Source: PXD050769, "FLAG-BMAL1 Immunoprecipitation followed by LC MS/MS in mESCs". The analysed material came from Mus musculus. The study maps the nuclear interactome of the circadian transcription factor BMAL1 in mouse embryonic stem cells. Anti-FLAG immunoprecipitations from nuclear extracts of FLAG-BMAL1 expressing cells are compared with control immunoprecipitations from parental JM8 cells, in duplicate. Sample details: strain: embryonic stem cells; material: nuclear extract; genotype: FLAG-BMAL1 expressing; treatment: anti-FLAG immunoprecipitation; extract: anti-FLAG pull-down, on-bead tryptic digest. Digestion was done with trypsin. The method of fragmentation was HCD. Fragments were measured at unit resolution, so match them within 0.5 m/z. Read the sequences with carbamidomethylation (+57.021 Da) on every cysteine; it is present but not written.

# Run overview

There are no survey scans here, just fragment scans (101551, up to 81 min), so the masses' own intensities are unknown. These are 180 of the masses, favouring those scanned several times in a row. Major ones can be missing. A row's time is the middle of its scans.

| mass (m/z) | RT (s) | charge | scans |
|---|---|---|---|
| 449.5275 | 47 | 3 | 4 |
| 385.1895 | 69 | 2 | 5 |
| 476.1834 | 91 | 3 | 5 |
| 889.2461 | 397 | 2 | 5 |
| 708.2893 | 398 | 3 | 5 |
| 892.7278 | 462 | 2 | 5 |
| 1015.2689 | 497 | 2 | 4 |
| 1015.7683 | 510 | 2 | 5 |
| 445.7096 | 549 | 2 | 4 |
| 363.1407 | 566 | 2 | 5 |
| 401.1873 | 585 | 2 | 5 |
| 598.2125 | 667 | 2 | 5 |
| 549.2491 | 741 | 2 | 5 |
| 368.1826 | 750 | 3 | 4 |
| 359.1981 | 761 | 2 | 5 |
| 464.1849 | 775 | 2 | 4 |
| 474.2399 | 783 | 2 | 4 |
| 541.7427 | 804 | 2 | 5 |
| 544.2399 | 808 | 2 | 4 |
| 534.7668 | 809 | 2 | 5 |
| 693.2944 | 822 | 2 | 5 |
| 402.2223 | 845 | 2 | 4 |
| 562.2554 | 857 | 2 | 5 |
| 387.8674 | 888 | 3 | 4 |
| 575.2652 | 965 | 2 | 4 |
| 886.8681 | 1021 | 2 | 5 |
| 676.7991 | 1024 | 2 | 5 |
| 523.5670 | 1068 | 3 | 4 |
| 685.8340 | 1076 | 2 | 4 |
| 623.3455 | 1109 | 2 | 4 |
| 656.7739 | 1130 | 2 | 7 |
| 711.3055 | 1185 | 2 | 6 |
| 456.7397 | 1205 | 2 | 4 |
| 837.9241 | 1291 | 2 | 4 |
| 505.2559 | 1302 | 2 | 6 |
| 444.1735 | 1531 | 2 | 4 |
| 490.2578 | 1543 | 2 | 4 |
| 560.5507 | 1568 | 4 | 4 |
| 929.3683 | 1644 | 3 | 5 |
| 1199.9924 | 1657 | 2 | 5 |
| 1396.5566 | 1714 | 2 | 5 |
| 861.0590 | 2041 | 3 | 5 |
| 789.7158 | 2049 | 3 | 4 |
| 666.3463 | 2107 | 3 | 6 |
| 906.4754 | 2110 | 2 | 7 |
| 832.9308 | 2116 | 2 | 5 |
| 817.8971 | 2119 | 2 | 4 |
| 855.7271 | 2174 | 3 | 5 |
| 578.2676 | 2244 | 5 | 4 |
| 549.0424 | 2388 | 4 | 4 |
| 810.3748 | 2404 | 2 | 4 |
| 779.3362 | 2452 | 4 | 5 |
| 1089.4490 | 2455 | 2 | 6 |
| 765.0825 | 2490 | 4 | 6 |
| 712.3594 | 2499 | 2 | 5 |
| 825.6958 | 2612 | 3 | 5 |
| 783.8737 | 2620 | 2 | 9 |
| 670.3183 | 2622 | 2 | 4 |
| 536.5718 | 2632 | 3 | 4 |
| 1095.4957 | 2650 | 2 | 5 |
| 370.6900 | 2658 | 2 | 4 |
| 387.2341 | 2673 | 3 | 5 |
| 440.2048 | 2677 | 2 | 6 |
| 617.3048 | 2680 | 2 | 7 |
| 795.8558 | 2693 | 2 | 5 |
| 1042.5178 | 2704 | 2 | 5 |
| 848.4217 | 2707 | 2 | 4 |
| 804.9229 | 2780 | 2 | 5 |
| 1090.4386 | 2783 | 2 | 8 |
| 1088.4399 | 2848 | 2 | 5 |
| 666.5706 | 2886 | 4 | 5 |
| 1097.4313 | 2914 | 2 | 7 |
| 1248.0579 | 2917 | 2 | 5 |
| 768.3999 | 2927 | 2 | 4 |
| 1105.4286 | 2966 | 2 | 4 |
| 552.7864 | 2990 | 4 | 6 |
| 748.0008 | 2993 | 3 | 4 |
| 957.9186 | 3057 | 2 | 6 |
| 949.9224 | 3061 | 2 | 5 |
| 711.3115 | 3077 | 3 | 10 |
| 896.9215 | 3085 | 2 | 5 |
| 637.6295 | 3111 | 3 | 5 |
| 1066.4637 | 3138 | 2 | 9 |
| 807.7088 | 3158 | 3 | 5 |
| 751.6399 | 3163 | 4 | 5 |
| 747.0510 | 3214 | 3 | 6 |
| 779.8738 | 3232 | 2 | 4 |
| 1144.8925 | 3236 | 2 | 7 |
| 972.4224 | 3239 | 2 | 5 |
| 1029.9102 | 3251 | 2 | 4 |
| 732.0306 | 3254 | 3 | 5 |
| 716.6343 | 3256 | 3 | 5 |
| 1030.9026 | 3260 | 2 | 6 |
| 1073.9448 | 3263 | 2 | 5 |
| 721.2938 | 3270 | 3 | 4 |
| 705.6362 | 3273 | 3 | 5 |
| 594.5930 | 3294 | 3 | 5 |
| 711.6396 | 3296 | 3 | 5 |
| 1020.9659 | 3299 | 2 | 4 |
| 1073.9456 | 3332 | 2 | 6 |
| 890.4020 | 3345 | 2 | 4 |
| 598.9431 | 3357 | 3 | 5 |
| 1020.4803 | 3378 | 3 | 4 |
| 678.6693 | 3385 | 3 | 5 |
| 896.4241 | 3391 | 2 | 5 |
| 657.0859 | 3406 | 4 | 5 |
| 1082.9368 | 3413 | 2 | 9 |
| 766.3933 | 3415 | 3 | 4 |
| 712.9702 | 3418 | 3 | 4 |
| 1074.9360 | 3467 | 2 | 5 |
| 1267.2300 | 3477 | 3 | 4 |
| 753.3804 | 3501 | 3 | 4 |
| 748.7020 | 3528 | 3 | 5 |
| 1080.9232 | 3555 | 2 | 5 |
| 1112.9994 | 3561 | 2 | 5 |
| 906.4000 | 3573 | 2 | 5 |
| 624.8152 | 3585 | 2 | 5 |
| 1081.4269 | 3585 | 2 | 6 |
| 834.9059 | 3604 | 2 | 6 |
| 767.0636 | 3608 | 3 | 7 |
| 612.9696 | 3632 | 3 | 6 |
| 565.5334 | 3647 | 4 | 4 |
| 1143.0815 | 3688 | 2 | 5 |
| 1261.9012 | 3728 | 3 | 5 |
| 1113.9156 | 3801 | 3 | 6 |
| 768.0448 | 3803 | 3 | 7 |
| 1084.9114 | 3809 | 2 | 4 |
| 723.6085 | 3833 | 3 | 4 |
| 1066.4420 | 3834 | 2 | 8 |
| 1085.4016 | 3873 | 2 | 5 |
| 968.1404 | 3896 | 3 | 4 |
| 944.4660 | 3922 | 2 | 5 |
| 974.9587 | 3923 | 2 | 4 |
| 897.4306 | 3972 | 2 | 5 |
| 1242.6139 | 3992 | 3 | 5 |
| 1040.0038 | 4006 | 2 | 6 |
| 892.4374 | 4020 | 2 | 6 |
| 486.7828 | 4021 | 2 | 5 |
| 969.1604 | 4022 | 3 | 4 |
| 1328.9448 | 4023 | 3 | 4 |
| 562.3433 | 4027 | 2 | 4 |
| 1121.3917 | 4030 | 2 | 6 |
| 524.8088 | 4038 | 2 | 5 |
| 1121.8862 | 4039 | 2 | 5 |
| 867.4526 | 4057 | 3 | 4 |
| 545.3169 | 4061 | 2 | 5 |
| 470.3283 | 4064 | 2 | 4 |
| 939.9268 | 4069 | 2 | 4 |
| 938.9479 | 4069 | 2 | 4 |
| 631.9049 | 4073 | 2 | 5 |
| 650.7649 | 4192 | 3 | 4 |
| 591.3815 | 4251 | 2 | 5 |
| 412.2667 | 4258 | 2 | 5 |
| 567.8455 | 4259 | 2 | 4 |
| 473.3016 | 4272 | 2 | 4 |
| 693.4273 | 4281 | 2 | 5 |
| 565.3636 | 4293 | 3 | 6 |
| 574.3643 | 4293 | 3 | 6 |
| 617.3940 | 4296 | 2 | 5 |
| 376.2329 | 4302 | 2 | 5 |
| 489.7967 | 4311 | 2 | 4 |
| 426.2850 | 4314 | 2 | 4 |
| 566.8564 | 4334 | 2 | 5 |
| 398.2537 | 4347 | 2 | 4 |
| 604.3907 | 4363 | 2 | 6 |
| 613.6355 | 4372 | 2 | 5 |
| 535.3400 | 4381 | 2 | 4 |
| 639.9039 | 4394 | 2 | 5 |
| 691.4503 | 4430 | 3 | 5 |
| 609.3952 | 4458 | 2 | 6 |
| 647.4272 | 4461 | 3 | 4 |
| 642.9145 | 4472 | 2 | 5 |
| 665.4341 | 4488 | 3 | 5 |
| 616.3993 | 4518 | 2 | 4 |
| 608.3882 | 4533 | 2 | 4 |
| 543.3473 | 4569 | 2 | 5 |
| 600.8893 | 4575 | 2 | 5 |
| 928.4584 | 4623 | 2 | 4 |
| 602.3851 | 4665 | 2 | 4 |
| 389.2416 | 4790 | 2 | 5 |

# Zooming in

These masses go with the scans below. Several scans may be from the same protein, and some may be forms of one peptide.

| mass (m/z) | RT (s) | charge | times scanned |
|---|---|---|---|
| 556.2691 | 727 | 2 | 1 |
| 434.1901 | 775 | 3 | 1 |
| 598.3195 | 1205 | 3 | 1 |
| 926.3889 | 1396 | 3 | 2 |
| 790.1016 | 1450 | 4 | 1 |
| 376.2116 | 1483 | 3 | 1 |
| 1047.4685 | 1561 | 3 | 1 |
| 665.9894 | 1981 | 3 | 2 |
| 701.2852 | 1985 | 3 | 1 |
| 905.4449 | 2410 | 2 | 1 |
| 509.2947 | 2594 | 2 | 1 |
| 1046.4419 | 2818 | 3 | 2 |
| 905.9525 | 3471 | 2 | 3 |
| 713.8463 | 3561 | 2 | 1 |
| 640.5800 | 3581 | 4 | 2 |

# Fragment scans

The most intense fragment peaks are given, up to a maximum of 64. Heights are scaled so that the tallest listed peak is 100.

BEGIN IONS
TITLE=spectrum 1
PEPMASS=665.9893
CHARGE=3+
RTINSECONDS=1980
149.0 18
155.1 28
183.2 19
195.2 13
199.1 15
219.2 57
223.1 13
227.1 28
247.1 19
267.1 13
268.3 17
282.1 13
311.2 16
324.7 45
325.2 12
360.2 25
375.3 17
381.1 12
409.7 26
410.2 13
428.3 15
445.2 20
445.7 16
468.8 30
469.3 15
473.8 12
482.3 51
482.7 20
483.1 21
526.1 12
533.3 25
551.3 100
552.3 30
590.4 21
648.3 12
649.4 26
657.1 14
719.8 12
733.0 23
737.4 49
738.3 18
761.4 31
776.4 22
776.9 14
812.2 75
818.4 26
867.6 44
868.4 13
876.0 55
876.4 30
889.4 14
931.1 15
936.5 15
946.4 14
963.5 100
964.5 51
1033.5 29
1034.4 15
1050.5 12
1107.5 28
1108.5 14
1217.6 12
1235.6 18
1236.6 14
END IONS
Putative peptide: HGSPTAPIGAGSPEFTEQGR (almost certain)
Source protein: Pleckstrin homology domain-containing family A member 7 (Plekha7, Q3UIL6)
Explained peaks:
551.3 b6
963.5 y8
482.3 y8^2
964.5 y8 iso1
737.4 y6
324.7 b7^2
761.4 b8
552.3 b6 iso1
1033.5 b12
1107.5 y10
818.4 b9
409.7 b9^2
360.2 y3
533.3 b6-H2O
590.4 y5
445.2 b10^2
738.3 y6 iso1
1235.6 y12
1034.4 b12 iso1
946.4 b11 or y8-NH3
1236.6 y12 iso1
1108.5 y10 iso1
889.4 b10
195.2 b2
282.1 b3
473.8 b11^2
648.3 b7
381.1 b8^2
1050.5 y9

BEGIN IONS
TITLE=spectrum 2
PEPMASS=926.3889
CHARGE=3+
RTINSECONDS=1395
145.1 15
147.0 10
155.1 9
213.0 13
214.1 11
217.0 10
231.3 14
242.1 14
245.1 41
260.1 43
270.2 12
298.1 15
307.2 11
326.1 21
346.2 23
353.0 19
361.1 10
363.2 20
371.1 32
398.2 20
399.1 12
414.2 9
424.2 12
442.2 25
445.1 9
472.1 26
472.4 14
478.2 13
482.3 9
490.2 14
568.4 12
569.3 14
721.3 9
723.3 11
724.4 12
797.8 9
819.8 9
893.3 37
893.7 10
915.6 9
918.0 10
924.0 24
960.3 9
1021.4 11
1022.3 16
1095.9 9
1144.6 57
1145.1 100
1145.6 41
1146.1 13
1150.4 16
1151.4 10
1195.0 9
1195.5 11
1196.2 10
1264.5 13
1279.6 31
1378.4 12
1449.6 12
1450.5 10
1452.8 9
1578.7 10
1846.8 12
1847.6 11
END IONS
Putative peptide: SGDETPGSEAPGDKAVEEQGDDQDSEK (almost certain)
Source protein: Heterogeneous nuclear ribonucleoprotein U-like protein 2 (Hnrnpul2, Q00PI9)
Explained peaks:
1144.6 y22^2
260.1 b3
893.3 y8
371.1 b4-H2O
1279.6 y11
472.1 b5-H2O
924.0 y17^2
346.2 y3-NH3
363.2 y3
1150.4 y10
145.1 b2
242.1 b3-H2O
569.3 b6-H2O
490.2 b5
478.2 y4
1449.6 y13
1378.4 y12
1846.8 y17
1021.4 y9
1847.6 y17 iso1
1151.4 y10 iso1
361.1 a4 or y6^2
1450.5 y13 iso1
1095.9 y21^2
1195.0 y23^2
721.3 y6

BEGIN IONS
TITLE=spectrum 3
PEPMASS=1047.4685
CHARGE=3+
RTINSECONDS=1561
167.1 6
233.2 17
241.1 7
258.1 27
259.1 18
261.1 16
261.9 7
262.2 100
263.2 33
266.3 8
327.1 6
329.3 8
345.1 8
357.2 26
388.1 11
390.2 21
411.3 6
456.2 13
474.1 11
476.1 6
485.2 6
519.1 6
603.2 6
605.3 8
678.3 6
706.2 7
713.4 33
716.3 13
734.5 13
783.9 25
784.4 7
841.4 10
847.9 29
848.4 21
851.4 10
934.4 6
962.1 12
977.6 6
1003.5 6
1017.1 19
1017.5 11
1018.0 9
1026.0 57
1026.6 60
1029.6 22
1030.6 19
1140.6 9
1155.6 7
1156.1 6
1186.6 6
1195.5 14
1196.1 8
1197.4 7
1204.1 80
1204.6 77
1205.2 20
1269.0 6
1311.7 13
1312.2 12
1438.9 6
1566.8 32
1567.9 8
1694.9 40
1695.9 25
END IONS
Putative peptide: MEEESGAPCVPSGN[Deamidated]GAPGPKGEERPTQNEK (highly likely)
Source protein: Heterogeneous nuclear ribonucleoprotein M (Hnrnpm, Q9D0E1)
Explained peaks:
1204.1 y23^2
1026.0 y20^2
1694.9 y16
1566.8 y14
847.9 y16^2
258.1 y2-H2O
1695.9 y16 iso1
783.9 y14^2
390.2 y3 or b3
1017.1 y20-H2O^2
233.2 a2
261.1 b2
716.3 b7-H2O or y6
1311.7 y26^2
841.4 b25^3
1567.9 y14 iso1
706.2 a7
1155.6 y22^2
519.1 b4

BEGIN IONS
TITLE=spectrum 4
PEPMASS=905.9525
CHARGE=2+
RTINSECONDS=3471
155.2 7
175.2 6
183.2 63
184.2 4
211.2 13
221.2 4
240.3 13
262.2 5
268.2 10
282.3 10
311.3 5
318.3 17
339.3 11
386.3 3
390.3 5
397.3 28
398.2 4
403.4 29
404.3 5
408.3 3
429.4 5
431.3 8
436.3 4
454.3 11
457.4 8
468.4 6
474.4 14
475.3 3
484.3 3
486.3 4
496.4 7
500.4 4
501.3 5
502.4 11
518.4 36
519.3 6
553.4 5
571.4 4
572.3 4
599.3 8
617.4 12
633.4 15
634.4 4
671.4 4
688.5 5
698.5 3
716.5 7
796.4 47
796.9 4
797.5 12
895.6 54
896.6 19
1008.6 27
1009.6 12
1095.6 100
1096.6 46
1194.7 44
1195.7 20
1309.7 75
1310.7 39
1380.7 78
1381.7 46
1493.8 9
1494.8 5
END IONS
Putative peptide: YGPIADVSIVYDQQSR (almost certain)
Source protein: Transformer-2 protein homolog beta (Tra2b, P62996)
Explained peaks:
1095.6 y9
1380.7 y12
1309.7 y11
895.6 y7
796.4 y6
1096.6 y9 iso1
1381.7 y12 iso1
1194.7 y10
1310.7 y11 iso1
518.4 y4
403.4 a4
1008.6 y8
1195.7 y10 iso1
896.6 y7 iso1
318.3 b3
633.4 y5
474.4 a5
1009.6 y8 iso1
617.4 b6
502.4 b5
1493.8 y13
599.3 b6-H2O
431.3 b4
716.5 b7
175.2 y1
519.3 y4 iso1
1494.8 y13 iso1
390.3 y3
262.2 y2
501.3 y4-NH3
688.5 a7
500.4 y4-H2O
634.4 y5 iso1
221.2 b2
484.3 b5-H2O
698.5 b7-H2O

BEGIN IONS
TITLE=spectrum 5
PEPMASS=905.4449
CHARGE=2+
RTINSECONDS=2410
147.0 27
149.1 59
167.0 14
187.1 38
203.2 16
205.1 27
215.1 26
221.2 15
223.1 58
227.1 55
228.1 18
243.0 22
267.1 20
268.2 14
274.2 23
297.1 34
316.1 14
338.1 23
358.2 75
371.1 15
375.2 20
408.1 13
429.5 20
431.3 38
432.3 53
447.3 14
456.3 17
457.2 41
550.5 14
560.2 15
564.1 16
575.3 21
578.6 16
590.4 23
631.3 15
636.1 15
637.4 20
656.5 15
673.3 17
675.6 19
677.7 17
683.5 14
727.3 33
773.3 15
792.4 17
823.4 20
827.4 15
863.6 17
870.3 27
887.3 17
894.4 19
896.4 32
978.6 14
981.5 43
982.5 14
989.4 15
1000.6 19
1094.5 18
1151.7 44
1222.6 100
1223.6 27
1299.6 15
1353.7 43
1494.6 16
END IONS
Putative peptide: IEDVMAGLSANKENYR (almost certain)
Source protein: Pleckstrin homology domain-containing family A member 7 (Plekha7, Q3UIL6)
Explained peaks:
1222.6 y11
358.2 b3
1151.7 y10
981.5 y8
1353.7 y12
457.2 b4
727.3 y13^2
896.4 precursor-H2O^2
1223.6 y11 iso1
215.1 a2
338.1 y2
243.0 b2
823.4 y6
894.4 y7
1094.5 y9
560.2 a5
631.3 a6
982.5 y8 iso1

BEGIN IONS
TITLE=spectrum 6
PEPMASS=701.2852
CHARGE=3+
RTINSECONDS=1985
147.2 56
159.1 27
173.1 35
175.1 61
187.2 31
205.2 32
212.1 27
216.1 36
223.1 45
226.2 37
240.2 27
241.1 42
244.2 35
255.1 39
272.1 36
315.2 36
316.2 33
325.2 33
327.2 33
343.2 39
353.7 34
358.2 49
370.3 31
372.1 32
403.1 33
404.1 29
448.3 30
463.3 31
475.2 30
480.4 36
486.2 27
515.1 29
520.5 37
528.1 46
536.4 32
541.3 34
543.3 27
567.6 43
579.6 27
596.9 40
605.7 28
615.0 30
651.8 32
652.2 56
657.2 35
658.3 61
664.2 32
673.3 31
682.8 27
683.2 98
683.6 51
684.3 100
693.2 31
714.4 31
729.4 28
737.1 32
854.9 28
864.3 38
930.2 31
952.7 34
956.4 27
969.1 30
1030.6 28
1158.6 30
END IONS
Putative peptide: GEEDGPEERSGDETPGSEAPG (more likely than not)
Source protein: Heterogeneous nuclear ribonucleoprotein U-like protein 2 (Hnrnpul2, Q00PI9), if the peptide is right
Explained peaks:
244.2 y3
173.1 y2
187.2 b2
930.2 b18^2
714.4 b7
956.4 b19-H2O^2
159.1 a2

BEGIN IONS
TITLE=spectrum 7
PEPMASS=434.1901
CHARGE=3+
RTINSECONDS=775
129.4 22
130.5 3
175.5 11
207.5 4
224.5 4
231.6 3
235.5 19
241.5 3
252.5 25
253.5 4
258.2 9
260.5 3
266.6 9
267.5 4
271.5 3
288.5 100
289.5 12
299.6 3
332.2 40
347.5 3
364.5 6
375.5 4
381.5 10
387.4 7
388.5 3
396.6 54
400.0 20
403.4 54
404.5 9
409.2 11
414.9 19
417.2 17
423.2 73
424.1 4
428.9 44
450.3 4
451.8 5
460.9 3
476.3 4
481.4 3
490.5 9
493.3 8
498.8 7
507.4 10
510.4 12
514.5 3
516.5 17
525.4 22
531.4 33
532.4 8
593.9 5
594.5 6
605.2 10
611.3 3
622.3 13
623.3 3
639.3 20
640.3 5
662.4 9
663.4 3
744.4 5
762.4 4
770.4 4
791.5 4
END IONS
Putative peptide: NHEEEMRDLQ (almost certain)
Source protein: Keratin, type I cytoskeletal 10 (Krt10, P02535) (or a close relative), a common contaminant
Explained peaks:
396.6 y6^2 or y9^3
531.4 y4
525.4 y8^2
639.3 b5
516.5 y8-H2O^2
510.4 b4
662.4 y5
532.4 y4 iso1
493.3 b4-NH3
640.3 b5 iso1
375.5 y3
791.5 y6
770.4 b6
460.9 y7^2
663.4 y5 iso1

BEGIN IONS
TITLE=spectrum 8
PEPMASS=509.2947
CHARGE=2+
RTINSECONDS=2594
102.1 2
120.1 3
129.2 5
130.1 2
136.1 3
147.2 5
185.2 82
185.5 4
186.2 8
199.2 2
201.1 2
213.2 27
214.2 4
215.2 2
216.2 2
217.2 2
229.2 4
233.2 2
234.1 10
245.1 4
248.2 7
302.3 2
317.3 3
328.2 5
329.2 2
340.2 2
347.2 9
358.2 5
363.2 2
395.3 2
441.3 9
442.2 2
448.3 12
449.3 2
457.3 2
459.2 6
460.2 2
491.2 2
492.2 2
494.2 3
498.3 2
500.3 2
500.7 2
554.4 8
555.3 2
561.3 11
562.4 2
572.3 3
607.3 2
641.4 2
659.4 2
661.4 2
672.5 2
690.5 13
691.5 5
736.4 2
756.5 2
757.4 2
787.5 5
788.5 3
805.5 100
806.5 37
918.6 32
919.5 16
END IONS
Putative peptide: VLDELTLSK (almost certain)
Source protein: Keratin, type I cytoskeletal 10 (Krt10, P02535) (or a close relative), a common contaminant
Explained peaks:
805.5 y7
185.2 a2
806.5 y7 iso1
918.6 y8
213.2 b2
919.5 y8 iso1
690.5 y6
448.3 y4
561.3 y5
234.1 y2
347.2 y3
328.2 b3
129.2 y1-H2O
787.5 y7-H2O
147.2 y1
691.5 y6 iso1
672.5 y6-H2O
449.3 y4 iso1
562.4 y5 iso1
217.2 y2-NH3
457.3 b4

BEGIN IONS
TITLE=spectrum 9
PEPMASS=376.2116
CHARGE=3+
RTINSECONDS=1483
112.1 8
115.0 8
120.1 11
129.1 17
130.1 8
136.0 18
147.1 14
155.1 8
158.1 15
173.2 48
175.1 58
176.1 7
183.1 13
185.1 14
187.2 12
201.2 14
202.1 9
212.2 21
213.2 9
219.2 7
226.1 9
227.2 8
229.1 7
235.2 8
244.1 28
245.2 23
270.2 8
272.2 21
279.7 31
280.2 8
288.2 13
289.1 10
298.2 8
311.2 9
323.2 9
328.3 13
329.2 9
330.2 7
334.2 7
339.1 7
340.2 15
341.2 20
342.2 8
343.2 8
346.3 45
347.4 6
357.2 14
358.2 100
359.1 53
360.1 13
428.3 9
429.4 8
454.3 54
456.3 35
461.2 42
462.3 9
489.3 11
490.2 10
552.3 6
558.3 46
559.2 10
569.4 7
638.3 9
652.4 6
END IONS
Putative peptide: KDLVLPDGNR (almost certain)
Source protein: RNA-binding protein 5 (Rbm5, Q91YE7)
Explained peaks:
175.1 y1
558.3 y5
346.3 y3
461.2 y4
456.3 b4
279.7 y5^2
244.1 b2
158.1 y1-NH3
340.2 b3-NH3
357.2 b3
559.2 y5 iso1
462.3 y4 iso1
428.3 a4
226.1 b2-H2O
339.1 b3-H2O
569.4 b5

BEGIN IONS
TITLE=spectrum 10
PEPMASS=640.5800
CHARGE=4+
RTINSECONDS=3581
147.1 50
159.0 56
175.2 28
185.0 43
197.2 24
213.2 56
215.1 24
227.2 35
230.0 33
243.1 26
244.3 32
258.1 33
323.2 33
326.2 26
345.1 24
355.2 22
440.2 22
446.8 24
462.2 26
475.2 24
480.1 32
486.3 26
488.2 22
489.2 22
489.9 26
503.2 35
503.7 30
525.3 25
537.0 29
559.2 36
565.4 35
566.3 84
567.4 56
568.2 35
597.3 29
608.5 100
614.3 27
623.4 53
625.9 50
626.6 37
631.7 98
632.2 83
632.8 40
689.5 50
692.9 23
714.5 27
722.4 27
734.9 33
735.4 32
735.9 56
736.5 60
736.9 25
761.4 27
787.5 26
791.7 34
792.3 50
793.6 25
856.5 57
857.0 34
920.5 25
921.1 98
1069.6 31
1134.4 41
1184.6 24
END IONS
Putative peptide: no confident match

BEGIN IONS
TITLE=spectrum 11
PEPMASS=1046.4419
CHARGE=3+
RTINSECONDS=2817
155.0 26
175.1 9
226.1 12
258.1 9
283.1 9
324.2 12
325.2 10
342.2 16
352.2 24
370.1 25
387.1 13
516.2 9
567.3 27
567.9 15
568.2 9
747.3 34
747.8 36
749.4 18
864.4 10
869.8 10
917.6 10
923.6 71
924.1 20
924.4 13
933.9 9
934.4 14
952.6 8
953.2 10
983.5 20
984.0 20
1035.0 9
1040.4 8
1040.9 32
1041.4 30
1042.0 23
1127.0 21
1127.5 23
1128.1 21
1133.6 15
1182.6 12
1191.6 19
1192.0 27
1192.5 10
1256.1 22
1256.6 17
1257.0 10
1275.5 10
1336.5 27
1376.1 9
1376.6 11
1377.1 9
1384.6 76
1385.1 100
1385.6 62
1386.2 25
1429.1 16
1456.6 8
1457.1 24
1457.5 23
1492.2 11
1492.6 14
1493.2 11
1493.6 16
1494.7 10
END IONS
Putative peptide: GPAGSPCEEGDDVEEDGTSDLRDEASSVTR (almost certain)
Source protein: Zinc finger CCCH domain-containing protein 18 (Zc3h18, Q0P678)
Explained peaks:
1384.6 y25^2
923.6 y25^3
747.8 y14^2
1041.4 y19^2
567.3 y10^2
1336.5 y24^2
155.0 b2
370.1 b5
352.2 b5-H2O
1457.1 y27^2
1256.1 y23^2
1127.0 y21^2
983.5 y18^2
1191.6 y22^2
749.4 y7
342.2 a5
1493.6 y14
1133.6 y10
934.4 y17^2
226.1 b3
1492.2 y28^2
864.4 y8
869.8 y16^2
1494.7 y14 iso1
258.1 y2-H2O
283.1 b4
175.1 y1
952.6 y26^3

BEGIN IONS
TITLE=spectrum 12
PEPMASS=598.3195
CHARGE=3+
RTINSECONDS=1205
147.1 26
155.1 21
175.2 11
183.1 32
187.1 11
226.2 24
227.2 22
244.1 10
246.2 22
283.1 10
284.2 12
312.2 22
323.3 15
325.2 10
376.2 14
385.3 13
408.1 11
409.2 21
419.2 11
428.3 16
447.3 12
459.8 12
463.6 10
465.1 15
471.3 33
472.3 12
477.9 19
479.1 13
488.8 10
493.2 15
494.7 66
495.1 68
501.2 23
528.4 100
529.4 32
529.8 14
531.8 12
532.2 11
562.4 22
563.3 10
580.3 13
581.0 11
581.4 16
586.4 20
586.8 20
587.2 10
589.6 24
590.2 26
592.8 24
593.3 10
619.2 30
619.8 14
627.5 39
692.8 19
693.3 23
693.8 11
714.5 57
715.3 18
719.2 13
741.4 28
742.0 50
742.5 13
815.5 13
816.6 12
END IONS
Putative peptide: [Gln->pyro-Glu]-QAEPPKKESTSVGPQVK (almost certain)
Source protein: Zinc finger CCCH domain-containing protein 18 (Zc3h18, Q0P678)
Explained peaks:
528.4 y5
494.7 y14^3
714.5 y7
627.5 y6
471.3 y4
529.4 y5 iso1
183.1 b2
741.4 y14^2
312.2 b3
246.2 y2
409.2 b4
692.8 y13^2
715.3 y7 iso1
580.3 y11^2
815.5 y8
472.3 y4 iso1
284.2 a3

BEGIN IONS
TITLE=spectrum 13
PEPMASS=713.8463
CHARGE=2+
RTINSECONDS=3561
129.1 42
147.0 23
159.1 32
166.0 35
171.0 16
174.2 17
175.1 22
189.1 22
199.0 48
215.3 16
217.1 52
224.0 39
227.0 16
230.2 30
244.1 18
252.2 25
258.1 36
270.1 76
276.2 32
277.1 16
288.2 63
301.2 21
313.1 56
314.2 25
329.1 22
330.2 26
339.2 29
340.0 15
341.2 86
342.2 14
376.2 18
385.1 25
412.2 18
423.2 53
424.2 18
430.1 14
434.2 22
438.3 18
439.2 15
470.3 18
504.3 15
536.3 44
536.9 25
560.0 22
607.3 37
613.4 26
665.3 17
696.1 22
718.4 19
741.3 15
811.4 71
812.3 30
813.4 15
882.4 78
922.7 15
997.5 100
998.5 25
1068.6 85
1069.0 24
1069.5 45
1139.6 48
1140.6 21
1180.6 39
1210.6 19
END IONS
Putative peptide: ESAAADAGFALFEK (almost certain)
Source protein: RNA-binding protein 5 (Rbm5, Q91YE7)
Explained peaks:
997.5 y9
341.2 b4-H2O
1068.6 y10
882.4 y8
270.1 b3-H2O
811.4 y7
288.2 b3
423.2 y3
217.1 b2
199.0 b2-H2O
1139.6 y11
536.3 y4
129.1 y1-H2O
607.3 y5
276.2 y2
812.3 y7 iso1
998.5 y9 iso1
147.0 y1
189.1 a2
1140.6 y11 iso1
1210.6 y12
412.2 b5-H2O
424.2 y3 iso1
430.1 b5

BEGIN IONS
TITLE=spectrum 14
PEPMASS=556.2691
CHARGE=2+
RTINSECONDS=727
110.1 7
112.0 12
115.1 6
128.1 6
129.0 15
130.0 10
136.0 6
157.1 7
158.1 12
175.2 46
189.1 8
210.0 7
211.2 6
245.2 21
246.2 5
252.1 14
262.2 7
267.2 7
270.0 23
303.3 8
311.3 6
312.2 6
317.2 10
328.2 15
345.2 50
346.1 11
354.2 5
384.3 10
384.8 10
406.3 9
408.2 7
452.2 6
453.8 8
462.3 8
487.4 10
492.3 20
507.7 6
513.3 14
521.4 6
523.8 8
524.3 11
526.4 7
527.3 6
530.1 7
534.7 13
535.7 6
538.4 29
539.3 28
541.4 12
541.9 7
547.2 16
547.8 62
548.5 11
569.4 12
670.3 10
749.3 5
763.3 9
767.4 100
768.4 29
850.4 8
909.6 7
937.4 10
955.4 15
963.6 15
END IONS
Putative peptide: MGRPTYGSSR (almost certain)
Source protein: Transformer-2 protein homolog beta (Tra2b, P62996)
Explained peaks:
767.4 y7
345.2 b3
175.2 y1
768.4 y7 iso1
245.2 y2-NH3
547.2 precursor-H2O^2
328.2 b3-NH3
963.6 y9-NH3
569.4 y5
158.1 y1-NH3
384.3 y7^2
937.4 b9
670.3 y6
317.2 a3
406.3 y4
763.3 b7
850.4 b8
462.3 y8^2
189.1 b2
909.6 a9
262.2 y2
526.4 b5-NH3
136.0 imm Y
749.3 y7-H2O

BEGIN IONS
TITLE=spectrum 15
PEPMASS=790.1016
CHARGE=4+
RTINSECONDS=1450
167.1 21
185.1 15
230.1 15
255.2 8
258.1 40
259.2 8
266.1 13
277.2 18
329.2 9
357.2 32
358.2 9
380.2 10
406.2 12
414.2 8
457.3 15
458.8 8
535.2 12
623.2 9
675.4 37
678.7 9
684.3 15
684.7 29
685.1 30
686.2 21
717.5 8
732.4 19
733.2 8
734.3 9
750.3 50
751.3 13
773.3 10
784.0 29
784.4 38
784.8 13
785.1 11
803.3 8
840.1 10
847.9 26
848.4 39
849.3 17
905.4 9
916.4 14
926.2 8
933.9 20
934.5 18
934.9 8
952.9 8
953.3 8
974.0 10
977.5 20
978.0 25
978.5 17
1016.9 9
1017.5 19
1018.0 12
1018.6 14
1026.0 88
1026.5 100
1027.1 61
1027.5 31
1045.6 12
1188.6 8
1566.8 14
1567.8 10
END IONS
Putative peptide: M[Oxidation]EEESGAPCVPSGNGAPGPKGEERPTQN[Deamidated]EK as its M+1 isotope (more likely than not); M[Oxidation]EEESGAPCVPSGNGAPGPKGEERPTQ[Deamidated]NEK as its M+1 isotope (less likely)
Source protein: Heterogeneous nuclear ribonucleoprotein M (Hnrnpm, Q9D0E1)
Explained peaks under the best match:
1026.0 y20^2
750.3 b7
258.1 y2-H2O
848.4 y16^2
784.4 y14^2
684.7 y20^3
933.9 y18^2
977.5 y19^2
732.4 b7-H2O
277.2 b2
751.3 b7 iso1
535.2 b4
406.2 b3
905.4 y17^2
623.2 y18^3
733.2 b7-H2O iso1
717.5 y6 or y21^3
803.3 y23^3
1188.6 y10

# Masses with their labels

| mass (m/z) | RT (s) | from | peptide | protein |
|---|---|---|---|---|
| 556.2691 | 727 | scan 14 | MGRPTYGSSR | Tra2b |
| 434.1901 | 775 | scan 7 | NHEEEMRDLQ | Krt10 (or a close relative), a contaminant |
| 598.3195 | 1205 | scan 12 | [Gln->pyro-Glu]-QAEPPKKESTSVGPQVK | Zc3h18 |
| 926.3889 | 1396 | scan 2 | SGDETPGSEAPGDKAVEEQGDDQDSEK | Hnrnpul2 |
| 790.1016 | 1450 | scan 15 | M[Oxidation]EEESGAPCVPSGNGAPGPKGEERPTQN[Deamidated]EK as its M+1 isotope (uncertain) | Hnrnpm |
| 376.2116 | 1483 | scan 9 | KDLVLPDGNR | Rbm5 |
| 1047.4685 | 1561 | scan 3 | MEEESGAPCVPSGN[Deamidated]GAPGPKGEERPTQNEK | Hnrnpm |
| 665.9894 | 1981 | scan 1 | HGSPTAPIGAGSPEFTEQGR | Plekha7 |
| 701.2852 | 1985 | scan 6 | GEEDGPEERSGDETPGSEAPG (uncertain) | Hnrnpul2, if the peptide is right |
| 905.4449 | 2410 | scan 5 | IEDVMAGLSANKENYR | Plekha7 |
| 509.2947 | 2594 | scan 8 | VLDELTLSK | Krt10 (or a close relative), a contaminant |
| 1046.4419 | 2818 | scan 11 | GPAGSPCEEGDDVEEDGTSDLRDEASSVTR | Zc3h18 |
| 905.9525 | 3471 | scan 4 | YGPIADVSIVYDQQSR | Tra2b |
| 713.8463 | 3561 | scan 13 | ESAAADAGFALFEK | Rbm5 |
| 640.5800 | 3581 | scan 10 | unknown | - |

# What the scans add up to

- Scans 1 and 5: 2 peptides of Pleckstrin homology domain-containing family A member 7 (Plekha7, Q3UIL6). These scans cover residues 531-550 and 812-827 of its 1118 residues.
- Scans 4 and 14: 2 peptides of Transformer-2 protein homolog beta (Tra2b, P62996). These scans cover residues 141-156 and 208-217 of its 288 residues.
- Scans 7 and 8: 2 peptides of Keratin, type I cytoskeletal 10 (Krt10, P02535), a common contaminant. These scans cover residues 256-264 and 284-293 of its 570 residues.
- Scans 9 and 13: 2 peptides of RNA-binding protein 5 (Rbm5, Q91YE7). These scans cover residues 318-327 and 575-588 of its 815 residues.
- Scans 11 and 12: 2 peptides of Zinc finger CCCH domain-containing protein 18 (Zc3h18, Q0P678). These scans cover residues 88-117 and 490-506 of its 948 residues.